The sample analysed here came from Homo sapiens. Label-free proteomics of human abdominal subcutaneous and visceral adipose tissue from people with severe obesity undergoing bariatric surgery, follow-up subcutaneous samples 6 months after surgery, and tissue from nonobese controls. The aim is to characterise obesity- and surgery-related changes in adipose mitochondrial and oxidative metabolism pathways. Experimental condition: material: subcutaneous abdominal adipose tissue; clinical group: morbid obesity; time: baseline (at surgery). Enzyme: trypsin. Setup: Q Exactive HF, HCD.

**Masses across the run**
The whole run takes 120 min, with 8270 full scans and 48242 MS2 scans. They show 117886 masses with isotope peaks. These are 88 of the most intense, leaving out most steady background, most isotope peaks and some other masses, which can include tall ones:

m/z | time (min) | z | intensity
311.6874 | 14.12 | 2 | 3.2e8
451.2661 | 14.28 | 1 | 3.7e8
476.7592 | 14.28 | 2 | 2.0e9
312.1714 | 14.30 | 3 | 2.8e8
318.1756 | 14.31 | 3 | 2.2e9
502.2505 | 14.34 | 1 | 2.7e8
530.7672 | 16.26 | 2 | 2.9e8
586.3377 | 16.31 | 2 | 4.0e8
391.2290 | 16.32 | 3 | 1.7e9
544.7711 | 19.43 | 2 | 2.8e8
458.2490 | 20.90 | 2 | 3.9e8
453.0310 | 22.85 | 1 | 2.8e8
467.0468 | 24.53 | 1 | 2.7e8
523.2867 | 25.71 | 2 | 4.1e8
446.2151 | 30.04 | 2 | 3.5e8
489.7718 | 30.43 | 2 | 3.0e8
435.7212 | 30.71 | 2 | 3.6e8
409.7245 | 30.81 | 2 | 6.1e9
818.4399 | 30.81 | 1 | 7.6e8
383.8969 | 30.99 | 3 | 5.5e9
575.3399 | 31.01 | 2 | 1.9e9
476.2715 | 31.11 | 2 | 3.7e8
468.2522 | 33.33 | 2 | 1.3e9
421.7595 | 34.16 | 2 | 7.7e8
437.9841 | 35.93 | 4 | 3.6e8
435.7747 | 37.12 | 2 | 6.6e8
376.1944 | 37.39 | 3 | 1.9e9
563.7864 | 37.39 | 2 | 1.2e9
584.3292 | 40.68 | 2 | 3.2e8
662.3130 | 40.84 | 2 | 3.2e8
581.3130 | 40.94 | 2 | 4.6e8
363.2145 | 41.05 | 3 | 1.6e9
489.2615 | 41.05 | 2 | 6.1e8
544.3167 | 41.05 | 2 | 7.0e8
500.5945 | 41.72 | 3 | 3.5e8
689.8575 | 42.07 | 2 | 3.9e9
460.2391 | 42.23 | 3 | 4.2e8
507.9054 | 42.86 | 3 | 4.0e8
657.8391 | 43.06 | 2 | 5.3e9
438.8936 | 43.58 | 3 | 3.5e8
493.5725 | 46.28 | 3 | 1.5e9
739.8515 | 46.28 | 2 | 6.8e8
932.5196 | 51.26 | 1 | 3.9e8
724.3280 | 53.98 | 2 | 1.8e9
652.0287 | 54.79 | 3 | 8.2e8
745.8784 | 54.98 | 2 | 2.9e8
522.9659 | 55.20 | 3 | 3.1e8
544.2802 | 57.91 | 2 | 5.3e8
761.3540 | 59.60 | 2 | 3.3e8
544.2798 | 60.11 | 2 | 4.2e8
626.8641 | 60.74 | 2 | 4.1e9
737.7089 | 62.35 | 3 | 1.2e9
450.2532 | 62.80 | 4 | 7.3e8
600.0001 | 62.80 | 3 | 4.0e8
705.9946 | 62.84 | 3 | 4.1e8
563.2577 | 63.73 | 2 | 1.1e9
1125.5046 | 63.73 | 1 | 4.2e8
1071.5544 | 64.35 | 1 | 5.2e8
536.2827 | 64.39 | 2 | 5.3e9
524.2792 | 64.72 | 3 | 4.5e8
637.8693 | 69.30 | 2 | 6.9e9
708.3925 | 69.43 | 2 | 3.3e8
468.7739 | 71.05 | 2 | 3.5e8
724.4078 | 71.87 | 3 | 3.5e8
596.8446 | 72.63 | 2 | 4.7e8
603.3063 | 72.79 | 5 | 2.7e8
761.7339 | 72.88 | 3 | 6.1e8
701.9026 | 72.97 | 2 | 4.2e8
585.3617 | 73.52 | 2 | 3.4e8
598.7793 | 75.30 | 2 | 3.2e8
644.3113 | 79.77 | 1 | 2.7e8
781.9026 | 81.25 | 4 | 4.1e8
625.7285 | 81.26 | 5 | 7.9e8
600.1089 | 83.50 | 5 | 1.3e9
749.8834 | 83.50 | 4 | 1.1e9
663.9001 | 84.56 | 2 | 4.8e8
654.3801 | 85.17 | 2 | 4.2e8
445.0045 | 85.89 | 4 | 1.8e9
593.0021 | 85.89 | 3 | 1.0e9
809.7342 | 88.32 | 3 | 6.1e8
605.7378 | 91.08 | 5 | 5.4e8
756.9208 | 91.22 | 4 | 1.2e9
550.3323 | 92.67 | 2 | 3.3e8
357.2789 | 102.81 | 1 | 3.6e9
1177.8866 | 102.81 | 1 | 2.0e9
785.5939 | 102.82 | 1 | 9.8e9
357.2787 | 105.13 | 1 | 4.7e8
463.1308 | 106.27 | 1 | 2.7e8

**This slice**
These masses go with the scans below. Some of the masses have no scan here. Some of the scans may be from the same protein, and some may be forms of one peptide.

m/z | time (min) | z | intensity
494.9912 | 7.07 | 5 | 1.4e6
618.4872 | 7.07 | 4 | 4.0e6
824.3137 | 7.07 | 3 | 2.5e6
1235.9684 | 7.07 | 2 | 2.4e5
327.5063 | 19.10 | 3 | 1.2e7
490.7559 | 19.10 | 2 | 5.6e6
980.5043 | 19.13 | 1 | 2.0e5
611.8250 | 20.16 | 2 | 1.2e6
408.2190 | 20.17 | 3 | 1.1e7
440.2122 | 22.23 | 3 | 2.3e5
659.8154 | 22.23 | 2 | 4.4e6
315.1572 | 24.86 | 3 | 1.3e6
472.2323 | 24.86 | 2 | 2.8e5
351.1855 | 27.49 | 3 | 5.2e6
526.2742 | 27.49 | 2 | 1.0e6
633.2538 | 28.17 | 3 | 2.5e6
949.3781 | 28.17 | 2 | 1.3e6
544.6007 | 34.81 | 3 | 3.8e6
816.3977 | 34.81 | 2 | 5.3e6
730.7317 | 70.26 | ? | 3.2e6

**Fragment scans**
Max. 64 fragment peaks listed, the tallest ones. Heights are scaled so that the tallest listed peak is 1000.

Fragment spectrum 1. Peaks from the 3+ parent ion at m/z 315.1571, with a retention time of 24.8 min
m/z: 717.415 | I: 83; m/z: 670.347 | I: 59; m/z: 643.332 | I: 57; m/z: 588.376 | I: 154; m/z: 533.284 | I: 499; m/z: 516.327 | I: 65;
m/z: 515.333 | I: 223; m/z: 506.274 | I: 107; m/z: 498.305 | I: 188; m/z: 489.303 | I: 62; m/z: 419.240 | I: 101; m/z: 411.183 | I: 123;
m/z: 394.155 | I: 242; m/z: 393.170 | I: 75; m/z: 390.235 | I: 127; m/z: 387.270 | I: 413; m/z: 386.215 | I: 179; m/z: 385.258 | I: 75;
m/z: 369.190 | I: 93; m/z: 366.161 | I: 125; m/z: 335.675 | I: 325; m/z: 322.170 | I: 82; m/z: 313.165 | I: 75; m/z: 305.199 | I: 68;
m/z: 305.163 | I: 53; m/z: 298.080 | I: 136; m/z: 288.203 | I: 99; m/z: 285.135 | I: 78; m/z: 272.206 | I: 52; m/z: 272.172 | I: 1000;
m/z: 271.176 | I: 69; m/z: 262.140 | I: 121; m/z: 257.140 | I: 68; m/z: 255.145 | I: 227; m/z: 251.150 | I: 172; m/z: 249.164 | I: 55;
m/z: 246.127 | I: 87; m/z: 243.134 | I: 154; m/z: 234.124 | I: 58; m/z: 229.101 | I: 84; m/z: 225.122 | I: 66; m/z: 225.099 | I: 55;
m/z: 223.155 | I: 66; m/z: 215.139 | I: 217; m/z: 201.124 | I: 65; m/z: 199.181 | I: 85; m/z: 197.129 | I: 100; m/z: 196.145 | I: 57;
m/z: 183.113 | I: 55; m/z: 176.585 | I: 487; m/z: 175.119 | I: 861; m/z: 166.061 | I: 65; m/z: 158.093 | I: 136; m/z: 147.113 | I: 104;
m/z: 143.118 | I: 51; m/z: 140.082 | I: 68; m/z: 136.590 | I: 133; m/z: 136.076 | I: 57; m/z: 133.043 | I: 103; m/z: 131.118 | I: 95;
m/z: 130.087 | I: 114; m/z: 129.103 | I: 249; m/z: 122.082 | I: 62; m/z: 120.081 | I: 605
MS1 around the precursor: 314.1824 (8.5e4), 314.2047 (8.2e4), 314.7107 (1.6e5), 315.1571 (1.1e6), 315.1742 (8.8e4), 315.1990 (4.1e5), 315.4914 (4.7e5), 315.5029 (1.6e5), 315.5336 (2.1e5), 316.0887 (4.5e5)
Identified fragments: y1 +R (175.119), y2 +P (272.172), y2^2 (136.590), y3 +N (386.215), y4 +F (533.284), y5 +H (670.347), y5^2 (335.675), b3 +C(+57.02)LH (411.183), y1-NH3 (158.093), y2-NH3 (255.145), y3-NH3 (369.190), b3-H2O (393.170), a1 (133.043), a2 (246.127), internal LH-CO (223.155), internal LH (251.150), internal HF-CO (257.140), internal HF (285.135), imm(F) (120.081)
Best candidate: C(+57.02)LHFNPR (99%)

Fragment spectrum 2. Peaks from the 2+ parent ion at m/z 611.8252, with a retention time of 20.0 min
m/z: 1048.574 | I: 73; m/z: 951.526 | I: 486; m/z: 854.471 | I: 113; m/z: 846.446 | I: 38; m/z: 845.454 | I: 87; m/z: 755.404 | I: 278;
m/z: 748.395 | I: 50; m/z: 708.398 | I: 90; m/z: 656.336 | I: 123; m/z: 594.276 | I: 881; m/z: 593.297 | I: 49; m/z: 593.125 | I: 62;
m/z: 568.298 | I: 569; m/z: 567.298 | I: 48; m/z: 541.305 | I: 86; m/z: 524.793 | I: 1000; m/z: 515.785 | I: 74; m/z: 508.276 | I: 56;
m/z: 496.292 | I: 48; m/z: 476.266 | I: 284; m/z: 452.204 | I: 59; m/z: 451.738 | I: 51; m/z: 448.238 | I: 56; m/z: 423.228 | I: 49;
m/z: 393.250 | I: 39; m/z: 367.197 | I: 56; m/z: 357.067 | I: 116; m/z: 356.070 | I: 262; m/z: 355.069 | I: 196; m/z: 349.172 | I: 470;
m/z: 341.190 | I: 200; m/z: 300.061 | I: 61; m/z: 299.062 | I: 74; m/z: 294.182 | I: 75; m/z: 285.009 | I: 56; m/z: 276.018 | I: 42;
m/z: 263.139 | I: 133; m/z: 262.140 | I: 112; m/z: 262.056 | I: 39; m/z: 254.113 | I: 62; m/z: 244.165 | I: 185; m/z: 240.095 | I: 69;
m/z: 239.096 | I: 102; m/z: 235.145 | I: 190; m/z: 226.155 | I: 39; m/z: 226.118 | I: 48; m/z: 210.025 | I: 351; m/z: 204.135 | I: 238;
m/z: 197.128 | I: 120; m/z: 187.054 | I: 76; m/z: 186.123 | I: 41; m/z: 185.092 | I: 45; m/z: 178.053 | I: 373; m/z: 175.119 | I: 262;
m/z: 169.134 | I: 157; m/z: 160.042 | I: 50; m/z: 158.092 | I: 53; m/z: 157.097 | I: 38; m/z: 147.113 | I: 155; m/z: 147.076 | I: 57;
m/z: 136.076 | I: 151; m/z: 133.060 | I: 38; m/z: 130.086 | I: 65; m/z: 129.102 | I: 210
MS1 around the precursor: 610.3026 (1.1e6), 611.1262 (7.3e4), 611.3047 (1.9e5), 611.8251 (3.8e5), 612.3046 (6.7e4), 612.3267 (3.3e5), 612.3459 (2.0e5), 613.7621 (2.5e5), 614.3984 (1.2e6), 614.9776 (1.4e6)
Identified fragments: y1 +K (147.113), y2 +G (204.135), y3 +H (341.190), y5 +TV (541.305), y6 +D (656.336), y7 +V (755.404), y8 +V (854.471), y9 +P (951.526), y9^2 (476.266), y10 +P (1048.574), y10^2 (524.793), y1-H2O (129.102), y1-NH3 (130.086), y2-H2O (186.123), y10-H2O^2 (515.785), b3-H2O (254.113), a2 (147.076), internal PPV (294.182), internal PPVV (393.250), internal PPVVD (508.276)
Best candidate: SSPPVVDTVHGK (99%)

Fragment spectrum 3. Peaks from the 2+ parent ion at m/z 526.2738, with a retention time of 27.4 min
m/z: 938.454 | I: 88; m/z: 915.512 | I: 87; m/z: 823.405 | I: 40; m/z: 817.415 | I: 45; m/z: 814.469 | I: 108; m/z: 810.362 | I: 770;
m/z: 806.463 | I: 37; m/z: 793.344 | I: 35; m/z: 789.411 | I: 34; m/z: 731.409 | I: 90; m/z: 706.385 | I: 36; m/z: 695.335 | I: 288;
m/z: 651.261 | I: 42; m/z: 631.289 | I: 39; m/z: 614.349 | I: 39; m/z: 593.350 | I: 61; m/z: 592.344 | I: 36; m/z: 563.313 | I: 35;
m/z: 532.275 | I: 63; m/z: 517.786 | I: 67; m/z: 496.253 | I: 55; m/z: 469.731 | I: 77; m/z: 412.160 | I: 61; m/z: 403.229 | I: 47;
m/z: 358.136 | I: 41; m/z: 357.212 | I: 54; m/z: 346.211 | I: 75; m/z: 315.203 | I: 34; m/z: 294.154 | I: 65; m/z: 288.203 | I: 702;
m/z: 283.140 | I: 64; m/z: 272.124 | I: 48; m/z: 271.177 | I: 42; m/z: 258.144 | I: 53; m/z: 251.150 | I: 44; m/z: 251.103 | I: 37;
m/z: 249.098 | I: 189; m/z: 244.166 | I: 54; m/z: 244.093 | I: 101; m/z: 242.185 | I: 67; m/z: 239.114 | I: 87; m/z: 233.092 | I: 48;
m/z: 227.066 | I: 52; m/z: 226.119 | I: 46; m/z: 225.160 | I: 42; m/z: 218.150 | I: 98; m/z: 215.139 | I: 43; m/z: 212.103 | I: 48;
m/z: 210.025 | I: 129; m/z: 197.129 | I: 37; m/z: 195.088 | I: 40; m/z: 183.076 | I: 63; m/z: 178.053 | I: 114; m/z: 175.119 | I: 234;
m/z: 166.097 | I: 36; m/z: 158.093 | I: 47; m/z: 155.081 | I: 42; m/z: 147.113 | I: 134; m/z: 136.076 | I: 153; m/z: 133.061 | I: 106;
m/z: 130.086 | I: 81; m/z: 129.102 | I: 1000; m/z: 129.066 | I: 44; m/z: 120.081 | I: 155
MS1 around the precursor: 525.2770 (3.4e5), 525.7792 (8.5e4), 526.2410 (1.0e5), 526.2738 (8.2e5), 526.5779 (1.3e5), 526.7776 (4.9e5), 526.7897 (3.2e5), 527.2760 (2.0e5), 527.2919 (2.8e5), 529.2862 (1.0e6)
Identified fragments: y1 +R (175.119), y2 +L (288.203), y3 +D (403.229), y4 +E (532.275), y5 +Y (695.335), y6 +D (810.362), y7 +K (938.454), y7^2 (469.731), b2 +LK (242.185), b3 +D (357.212), y1-NH3 (158.093), y2-NH3 (271.177), y6-NH3 (793.344), b2-NH3 (225.160), imm(Y) (136.076)
Best candidate: LKDYEDLR (99%)
Likely also present: HTSLGPLEAK (2+), giving y1 (147.113), y2 (218.150), b2 (239.114), b5 (496.253), y6 (614.349), b7 (706.385), y8 (814.469), y9 (915.512)

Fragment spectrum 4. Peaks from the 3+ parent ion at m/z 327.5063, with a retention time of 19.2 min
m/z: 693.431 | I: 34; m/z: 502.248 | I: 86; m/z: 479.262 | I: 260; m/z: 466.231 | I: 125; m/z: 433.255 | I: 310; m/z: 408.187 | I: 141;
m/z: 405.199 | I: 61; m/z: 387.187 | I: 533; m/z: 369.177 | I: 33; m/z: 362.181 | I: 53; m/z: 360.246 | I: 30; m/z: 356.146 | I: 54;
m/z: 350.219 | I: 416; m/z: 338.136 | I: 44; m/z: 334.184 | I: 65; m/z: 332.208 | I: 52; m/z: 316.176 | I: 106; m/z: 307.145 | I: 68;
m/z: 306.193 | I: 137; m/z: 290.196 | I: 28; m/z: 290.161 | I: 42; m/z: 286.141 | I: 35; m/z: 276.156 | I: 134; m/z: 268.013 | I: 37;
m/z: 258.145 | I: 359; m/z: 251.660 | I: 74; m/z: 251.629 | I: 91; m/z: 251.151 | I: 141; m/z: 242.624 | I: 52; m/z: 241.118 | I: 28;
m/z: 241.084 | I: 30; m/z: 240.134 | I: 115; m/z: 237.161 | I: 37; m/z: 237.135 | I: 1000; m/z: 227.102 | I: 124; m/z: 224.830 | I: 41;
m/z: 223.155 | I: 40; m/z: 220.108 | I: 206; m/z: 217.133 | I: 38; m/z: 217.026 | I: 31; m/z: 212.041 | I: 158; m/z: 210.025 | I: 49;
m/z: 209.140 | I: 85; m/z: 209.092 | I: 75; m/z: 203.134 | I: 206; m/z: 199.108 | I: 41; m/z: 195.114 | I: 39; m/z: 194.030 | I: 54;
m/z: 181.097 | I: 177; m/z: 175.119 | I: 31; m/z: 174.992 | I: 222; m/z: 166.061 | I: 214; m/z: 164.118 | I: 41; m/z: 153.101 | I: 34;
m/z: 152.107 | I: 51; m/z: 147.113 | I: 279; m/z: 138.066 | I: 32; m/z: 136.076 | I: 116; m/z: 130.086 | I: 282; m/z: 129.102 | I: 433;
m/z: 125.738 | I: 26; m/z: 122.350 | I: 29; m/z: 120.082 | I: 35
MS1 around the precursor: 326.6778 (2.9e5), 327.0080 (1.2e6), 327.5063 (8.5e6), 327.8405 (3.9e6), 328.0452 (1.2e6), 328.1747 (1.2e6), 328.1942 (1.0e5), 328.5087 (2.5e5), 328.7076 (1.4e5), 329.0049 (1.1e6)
Identified fragments: y1 +K (147.113), y4 +ATM(+15.99) (466.231), b2 +KE (258.145), b3 +E (387.187), y1-H2O (129.102), y1-NH3 (130.086), b2-H2O (240.134), b2-NH3 (241.118), b3-H2O (369.177)
Best candidate: KEEKATM(+15.99)K (80%); anything else (20%)

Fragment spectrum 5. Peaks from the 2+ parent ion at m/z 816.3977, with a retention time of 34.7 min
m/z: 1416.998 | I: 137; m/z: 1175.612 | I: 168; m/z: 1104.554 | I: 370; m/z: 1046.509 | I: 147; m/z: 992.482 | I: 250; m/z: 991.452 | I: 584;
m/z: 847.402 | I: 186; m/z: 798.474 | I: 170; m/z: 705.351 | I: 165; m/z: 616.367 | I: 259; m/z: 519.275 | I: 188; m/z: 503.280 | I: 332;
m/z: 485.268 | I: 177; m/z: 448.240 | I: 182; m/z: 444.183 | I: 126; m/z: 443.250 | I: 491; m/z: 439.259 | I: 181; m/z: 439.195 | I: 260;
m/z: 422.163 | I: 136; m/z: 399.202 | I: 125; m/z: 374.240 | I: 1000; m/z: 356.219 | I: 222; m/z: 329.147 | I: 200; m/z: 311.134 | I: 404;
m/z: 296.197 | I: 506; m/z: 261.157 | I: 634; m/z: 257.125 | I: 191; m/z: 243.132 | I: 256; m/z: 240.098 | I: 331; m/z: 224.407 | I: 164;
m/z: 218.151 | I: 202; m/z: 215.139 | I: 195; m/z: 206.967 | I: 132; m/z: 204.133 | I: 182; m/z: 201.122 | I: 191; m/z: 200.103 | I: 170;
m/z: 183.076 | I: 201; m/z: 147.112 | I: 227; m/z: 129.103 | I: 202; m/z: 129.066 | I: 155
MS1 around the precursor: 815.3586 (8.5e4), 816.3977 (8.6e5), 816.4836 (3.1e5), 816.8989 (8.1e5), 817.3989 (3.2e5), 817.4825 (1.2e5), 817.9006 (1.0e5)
Identified fragments: y1 +K (147.112), y2 +A (218.151), y4 +TE (448.240), y5 +A (519.275), y7 +AD (705.351), y9 +AA (847.402), y11 +GS (991.452), y12 +L (1104.554), y13 +A (1175.612), b3 +EAQ (329.147), y1-H2O (129.103), y2-NH3 (201.122), b2-H2O (183.076), b3-H2O (311.134), b4-H2O (439.195)
Best candidate: EAQQALGSAAADATEAK (99%)

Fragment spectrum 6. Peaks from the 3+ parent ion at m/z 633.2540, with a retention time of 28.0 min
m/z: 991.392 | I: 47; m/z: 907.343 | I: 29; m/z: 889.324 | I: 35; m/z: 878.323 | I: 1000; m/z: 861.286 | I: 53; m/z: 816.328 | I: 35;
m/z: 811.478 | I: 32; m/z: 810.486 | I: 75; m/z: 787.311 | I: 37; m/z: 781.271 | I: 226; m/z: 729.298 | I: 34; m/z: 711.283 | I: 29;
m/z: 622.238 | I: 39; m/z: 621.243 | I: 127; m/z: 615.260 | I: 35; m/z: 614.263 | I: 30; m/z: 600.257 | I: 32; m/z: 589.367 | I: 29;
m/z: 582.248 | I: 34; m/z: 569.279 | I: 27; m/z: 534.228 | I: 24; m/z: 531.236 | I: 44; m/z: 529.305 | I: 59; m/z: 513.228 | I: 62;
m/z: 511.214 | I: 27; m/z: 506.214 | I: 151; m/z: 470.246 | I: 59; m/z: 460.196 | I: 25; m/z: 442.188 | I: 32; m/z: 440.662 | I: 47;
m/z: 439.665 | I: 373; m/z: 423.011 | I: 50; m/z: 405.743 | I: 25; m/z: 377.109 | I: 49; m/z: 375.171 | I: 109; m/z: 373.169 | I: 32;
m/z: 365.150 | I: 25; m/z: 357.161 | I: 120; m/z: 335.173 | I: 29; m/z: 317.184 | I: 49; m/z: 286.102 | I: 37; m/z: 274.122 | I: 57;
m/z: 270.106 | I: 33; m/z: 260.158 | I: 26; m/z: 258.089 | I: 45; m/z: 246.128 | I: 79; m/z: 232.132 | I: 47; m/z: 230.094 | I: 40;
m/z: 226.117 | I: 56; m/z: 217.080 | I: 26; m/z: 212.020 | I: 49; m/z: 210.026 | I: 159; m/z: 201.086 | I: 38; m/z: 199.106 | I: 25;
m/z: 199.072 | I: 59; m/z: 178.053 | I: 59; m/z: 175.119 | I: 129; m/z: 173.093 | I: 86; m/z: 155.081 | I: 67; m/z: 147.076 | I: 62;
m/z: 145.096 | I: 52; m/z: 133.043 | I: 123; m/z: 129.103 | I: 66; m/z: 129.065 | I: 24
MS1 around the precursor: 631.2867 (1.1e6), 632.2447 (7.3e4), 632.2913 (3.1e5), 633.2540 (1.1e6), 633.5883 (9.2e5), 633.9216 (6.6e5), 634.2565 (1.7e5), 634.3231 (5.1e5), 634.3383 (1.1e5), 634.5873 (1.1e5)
Identified fragments: y1 +R (175.119), y4 +C(+57.02)NG (506.214), y5 +D (621.243), y6 +C(+57.02) (781.271), y7 +P (878.323), y7^2 (439.665), y8 +L (991.392), b2 +AT (173.093), b4 +AE (373.169), b5 +S (460.196), b6 +A (531.236), b9 +SEC(+57.02) (907.343), y7-NH3 (861.286), b2-H2O (155.081), b3-H2O (226.117), b5-H2O (442.188), b6-H2O (513.228), b7-H2O (600.257), b8-H2O (729.298), b9-H2O (889.324), a2 (145.096), internal ES-H2O (199.072), internal AE (201.086), internal ES (217.080), internal PC(+57.02)-CO (230.094), internal C(+57.02)L-CO (246.128), internal PC(+57.02) (258.089), internal C(+57.02)L (274.122), internal SEC(+57.02) (377.109), imm(C(cam)) (133.043)
Best candidate: ATAESASEC(+57.02)LPC(+57.02)DC(+57.02)NGR (99%)

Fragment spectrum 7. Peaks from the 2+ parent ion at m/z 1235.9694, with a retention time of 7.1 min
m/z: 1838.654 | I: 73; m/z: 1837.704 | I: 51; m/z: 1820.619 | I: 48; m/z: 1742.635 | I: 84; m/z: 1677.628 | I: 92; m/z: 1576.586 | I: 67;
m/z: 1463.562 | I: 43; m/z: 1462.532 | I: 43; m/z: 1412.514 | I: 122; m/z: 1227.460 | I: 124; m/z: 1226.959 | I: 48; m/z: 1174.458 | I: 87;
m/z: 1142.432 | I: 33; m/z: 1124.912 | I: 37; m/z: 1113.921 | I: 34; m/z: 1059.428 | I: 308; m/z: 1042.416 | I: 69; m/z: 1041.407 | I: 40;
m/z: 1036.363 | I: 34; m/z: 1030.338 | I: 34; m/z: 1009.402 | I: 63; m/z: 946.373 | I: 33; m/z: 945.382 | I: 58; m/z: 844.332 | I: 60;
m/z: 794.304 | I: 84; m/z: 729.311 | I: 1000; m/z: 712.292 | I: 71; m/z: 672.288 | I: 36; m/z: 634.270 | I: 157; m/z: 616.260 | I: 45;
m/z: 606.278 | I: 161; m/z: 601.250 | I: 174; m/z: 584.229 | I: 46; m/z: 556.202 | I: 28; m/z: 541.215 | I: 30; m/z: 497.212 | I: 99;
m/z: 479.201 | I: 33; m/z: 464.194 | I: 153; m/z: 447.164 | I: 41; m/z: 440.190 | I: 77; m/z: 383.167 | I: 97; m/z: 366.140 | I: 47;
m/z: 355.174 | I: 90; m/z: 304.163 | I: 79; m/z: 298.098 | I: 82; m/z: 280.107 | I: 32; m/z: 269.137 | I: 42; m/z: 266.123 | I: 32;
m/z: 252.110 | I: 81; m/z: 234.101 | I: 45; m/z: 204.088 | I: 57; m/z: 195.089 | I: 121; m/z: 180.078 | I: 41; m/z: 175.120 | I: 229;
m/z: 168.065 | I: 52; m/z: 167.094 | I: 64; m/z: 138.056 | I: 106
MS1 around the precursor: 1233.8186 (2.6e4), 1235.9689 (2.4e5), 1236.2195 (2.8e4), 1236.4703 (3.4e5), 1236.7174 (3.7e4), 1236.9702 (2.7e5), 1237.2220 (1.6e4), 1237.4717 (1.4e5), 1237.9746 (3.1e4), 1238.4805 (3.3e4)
Identified fragments: y1 +R (175.120), y2 +E (304.163), y3 +C(+57.02) (464.194), y4 +H (601.250), y5 +A (672.288), y6 +G (729.311), y7 +D (844.332), y8 +T (945.382), y9 +N (1059.428), y10 +D (1174.458), y12 +C(+57.02)Q (1462.532), y13 +N (1576.586), y14 +T (1677.628), b4 (383.167), b5 +G (440.190), b6 +G (497.212), b7 +H (634.270), b8 +C(+57.02) (794.304), b10 +TN (1009.402), b13 +C(+57.02)QD (1412.514), b16 +NTD (1742.635), y3-NH3 (447.164), y4-NH3 (584.229), y6-NH3 (712.292), y9-H2O (1041.407), y9-NH3 (1042.416), y15-NH3 (1820.619), y18-NH3^2 (1036.363), b6-H2O (479.201), b7-H2O (616.260), a4 (355.174), a7 (606.278), precursor-H2O^2 (1226.959), precursor-NH3^2 (1227.460), internal GH-CO (167.094), internal GH (195.089), internal GHG (252.110), internal GAH (266.123), internal HC(+57.02) (298.098)
Best candidate: STGHGGHC(+57.02)TNC(+57.02)QDNTDGAHC(+57.02)ER (99%)

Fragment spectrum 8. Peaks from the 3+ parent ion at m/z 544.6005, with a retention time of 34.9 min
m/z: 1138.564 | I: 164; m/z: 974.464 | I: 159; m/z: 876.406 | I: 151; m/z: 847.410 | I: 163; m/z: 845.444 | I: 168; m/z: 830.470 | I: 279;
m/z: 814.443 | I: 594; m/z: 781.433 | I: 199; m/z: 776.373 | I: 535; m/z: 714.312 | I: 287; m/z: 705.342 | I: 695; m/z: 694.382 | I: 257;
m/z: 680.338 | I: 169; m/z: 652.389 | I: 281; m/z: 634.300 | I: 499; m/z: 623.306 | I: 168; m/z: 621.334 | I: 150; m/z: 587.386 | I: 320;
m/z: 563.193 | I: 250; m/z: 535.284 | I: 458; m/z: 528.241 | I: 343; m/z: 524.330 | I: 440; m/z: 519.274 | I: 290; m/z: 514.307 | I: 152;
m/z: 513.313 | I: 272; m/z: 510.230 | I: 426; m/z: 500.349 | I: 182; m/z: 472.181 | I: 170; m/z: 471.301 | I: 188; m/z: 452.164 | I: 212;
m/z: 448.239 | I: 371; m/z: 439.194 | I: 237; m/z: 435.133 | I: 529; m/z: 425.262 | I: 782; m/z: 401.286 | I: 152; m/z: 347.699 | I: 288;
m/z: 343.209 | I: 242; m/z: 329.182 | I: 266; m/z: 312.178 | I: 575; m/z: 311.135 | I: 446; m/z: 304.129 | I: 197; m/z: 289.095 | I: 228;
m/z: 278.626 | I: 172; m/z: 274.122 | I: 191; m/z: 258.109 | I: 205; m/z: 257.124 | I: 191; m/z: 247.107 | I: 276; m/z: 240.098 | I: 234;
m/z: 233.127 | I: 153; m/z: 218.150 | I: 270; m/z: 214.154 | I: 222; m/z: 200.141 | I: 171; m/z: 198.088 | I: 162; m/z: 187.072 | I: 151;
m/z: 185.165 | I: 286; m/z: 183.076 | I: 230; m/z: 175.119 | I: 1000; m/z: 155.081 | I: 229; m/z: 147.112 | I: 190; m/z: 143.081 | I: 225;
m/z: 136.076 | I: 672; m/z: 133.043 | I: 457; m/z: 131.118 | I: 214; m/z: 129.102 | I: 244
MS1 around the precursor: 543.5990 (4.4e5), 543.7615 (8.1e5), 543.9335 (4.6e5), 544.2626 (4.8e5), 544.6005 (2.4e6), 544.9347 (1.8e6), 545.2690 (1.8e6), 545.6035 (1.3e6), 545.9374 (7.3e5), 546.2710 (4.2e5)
The same neutral mass as scan 5, in a different charge state and at about the same time. Shared peaks include that scan's y1, y2, y4, y5, y7 and y9.
Identified fragments: y1 +K (147.112), y2 +A (218.150), y4 +TE (448.239), y5 +A (519.274), y6 +D (634.300), y7 +A (705.342), y8 +A (776.373), y9 +A (847.410), b5 (528.241), y1-H2O (129.102), y3-H2O (329.182), b2-H2O (183.076), b3-H2O (311.135), b4-H2O (439.194), b5-H2O (510.230), b6-H2O (623.306), b7-H2O (680.338), internal AAD (258.109)
Best candidate: EAQQALGSAAADATEAK (99%)

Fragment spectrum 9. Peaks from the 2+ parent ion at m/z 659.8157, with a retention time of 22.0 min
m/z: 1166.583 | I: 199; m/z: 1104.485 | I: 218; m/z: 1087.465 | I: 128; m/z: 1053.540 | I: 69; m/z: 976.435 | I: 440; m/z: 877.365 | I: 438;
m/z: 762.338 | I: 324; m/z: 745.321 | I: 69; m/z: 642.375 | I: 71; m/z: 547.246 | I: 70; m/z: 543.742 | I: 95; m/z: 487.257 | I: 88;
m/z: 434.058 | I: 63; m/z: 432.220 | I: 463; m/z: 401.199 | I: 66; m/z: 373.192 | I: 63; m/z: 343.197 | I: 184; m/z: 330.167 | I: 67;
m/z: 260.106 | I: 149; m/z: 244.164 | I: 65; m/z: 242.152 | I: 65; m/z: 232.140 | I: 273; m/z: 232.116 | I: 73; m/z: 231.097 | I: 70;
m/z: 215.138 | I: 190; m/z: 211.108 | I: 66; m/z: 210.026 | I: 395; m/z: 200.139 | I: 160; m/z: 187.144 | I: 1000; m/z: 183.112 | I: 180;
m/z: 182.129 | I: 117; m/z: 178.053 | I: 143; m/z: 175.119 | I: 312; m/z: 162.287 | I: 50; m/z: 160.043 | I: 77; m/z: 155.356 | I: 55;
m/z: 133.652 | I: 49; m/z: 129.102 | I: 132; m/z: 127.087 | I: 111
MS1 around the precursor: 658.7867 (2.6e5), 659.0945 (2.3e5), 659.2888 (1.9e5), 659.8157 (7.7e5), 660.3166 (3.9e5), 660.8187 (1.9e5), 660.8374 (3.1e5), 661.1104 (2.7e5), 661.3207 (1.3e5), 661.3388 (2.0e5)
Identified fragments: y1 +R (175.119), y2 +G (232.140), y4 +AE (432.220), y5 +D (547.246), y7 +NT (762.338), y8 +D (877.365), y9 +V (976.435), y10 +Q (1104.485), b2 +TI (215.138), b3 +Q (343.197), y7-NH3 (745.321), y10-NH3 (1087.465), y10-H2O^2 (543.742), a2 (187.144), internal IQ (242.152)
Best candidate: TIQVDNTDAEGR (99%)

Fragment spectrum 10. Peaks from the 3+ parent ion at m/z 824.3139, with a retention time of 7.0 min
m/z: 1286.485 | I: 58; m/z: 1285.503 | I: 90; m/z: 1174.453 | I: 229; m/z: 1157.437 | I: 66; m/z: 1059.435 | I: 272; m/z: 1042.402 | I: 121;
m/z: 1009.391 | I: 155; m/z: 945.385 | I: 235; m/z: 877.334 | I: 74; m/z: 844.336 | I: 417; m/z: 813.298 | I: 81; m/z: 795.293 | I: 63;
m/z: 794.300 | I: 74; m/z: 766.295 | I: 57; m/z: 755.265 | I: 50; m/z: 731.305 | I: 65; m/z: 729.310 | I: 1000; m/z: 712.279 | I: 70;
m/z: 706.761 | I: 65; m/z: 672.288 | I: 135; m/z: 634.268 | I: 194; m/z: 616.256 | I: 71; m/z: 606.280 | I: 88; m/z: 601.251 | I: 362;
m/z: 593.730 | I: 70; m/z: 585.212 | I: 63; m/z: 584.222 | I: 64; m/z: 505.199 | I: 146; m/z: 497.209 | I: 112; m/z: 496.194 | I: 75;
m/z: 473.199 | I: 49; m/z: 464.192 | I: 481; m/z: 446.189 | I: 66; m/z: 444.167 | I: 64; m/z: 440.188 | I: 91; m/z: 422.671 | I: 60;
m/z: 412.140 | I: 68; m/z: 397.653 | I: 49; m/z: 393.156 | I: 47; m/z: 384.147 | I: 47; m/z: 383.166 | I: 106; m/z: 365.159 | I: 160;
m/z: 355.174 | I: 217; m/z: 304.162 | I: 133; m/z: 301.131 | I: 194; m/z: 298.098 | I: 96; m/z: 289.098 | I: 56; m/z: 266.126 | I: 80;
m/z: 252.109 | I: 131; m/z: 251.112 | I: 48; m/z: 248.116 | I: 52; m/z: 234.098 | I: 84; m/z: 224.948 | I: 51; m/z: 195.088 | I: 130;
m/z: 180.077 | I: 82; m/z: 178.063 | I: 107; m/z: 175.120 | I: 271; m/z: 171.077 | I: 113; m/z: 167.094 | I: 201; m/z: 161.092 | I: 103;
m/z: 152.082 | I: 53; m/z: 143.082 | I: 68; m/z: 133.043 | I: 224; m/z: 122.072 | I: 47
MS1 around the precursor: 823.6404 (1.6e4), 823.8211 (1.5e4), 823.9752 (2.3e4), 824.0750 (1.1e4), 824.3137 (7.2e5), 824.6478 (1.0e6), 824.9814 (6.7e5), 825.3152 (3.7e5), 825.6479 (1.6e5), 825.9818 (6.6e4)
Same neutral mass as scan 7, at another charge and at about the same time. Recurring here: scan 7's y3, y4, y5, y6, y7, y8, y9 and y10.
Identified fragments: y1 +R (175.120), y2 +E (304.162), y3 +C(+57.02) (464.192), y4 +H (601.251), y4^2 (301.131), y5 +A (672.288), y6 +G (729.310), y6^2 (365.159), y7 +D (844.336), y7^2 (422.671), y8 +T (945.385), y8^2 (473.199), y9 +N (1059.435), y10 +D (1174.453), b4 (383.166), b5 +G (440.188), b6 +G (497.209), b7 +H (634.268), b8 +C(+57.02) (794.300), b8^2 (397.653), b10 +TN (1009.391), b10^2 (505.199), b11^2 +C(+57.02) (585.212), b13^2 +QD (706.761), y4-NH3 (584.222), y6-NH3 (712.279), y9-NH3 (1042.402), y10-NH3 (1157.437), b2-H2O (171.077), b7-H2O (616.256), b9-H2O (877.334), b10-H2O^2 (496.194), b14-NH3^2 (755.265), a2 (161.092), a4 (355.174), internal GH-CO (167.094), internal GH (195.088), internal GHG (252.109), internal GAH (266.126), internal C(+57.02)Q (289.098), internal HC(+57.02) (298.098), internal GGHC(+57.02) (412.140), imm(C(cam)) (133.043)
Best candidate: STGHGGHC(+57.02)TNC(+57.02)QDNTDGAHC(+57.02)ER (99%)

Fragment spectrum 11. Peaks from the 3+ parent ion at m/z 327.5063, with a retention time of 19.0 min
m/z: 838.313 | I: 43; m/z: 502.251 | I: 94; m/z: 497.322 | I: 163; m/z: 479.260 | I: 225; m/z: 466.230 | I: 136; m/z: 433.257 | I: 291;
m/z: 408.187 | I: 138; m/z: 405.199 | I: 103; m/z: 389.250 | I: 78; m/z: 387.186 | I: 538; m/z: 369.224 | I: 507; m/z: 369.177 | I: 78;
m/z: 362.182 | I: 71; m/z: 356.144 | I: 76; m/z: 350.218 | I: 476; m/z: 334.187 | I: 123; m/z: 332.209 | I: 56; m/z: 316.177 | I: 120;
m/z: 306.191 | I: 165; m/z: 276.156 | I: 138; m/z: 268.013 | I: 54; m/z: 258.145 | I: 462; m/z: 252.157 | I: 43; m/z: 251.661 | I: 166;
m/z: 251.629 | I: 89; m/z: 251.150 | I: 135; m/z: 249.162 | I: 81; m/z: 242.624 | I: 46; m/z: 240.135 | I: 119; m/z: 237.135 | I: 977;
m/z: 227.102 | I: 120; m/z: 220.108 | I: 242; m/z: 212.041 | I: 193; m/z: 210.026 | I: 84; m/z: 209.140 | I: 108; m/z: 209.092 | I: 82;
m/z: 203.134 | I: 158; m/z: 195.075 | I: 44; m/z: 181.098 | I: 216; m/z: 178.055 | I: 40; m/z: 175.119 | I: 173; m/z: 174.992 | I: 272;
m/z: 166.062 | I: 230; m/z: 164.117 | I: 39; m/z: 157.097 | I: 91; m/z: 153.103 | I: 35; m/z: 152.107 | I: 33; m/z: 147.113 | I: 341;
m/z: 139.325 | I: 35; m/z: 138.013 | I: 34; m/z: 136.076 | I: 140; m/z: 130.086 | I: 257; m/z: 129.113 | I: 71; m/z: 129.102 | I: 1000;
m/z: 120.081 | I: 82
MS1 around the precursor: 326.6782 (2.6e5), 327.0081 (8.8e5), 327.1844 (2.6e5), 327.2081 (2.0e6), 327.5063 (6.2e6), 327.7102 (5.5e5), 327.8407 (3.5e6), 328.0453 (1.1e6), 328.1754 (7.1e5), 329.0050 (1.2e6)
Identified fragments: y1 +K (147.113), y4 +ATM(+15.99) (466.230), y6^2 +EK (362.182), b2 +KE (258.145), b3 +E (387.186), y1-H2O (129.102), y1-NH3 (130.086), b2-H2O (240.135), b3-H2O (369.177)
Best candidate: KEEKATM(+15.99)K (85%); anything else (15%)

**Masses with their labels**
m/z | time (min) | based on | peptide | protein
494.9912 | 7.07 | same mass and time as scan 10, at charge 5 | STGHGGHC(+57.02)TNC(+57.02)QDNTDGAHC(+57.02)ER | LAMC1
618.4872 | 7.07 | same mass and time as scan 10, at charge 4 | STGHGGHC(+57.02)TNC(+57.02)QDNTDGAHC(+57.02)ER | LAMC1
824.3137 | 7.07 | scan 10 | STGHGGHC(+57.02)TNC(+57.02)QDNTDGAHC(+57.02)ER | LAMC1
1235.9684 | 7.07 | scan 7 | STGHGGHC(+57.02)TNC(+57.02)QDNTDGAHC(+57.02)ER | LAMC1
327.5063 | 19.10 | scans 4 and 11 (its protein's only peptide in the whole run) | KEEKATM(+15.99)K | ZCWPW1 (rests on one peptide)
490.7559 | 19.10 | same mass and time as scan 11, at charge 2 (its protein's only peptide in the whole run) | KEEKATM(+15.99)K | ZCWPW1 (rests on one peptide)
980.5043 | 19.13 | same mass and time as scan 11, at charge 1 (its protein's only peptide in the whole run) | KEEKATM(+15.99)K | ZCWPW1 (rests on one peptide)
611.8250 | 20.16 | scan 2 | SSPPVVDTVHGK | CES1
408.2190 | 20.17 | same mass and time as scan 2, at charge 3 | SSPPVVDTVHGK | CES1
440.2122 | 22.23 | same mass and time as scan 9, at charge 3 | TIQVDNTDAEGR | LAP3
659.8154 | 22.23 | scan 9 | TIQVDNTDAEGR | LAP3
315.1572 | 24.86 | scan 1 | C(+57.02)LHFNPR | LGALS1
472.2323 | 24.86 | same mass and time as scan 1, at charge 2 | C(+57.02)LHFNPR | LGALS1
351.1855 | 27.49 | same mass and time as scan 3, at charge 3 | LKDYEDLR | LAMC1
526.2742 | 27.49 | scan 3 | LKDYEDLR | LAMC1
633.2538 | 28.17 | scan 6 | ATAESASEC(+57.02)LPC(+57.02)DC(+57.02)NGR | LAMC1
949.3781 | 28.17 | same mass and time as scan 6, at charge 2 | ATAESASEC(+57.02)LPC(+57.02)DC(+57.02)NGR | LAMC1
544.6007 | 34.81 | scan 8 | EAQQALGSAAADATEAK | LAMC1
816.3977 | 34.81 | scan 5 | EAQQALGSAAADATEAK | LAMC1
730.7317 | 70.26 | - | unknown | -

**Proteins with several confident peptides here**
- Scans 3, 5, 6, 7, 8 and 10: 4 peptides of Laminin subunit gamma-1 (LAMC1, P11047). These scans cover residues 331-347, 360-381, 1304-1311 and 1407-1423 of its 1609 residues.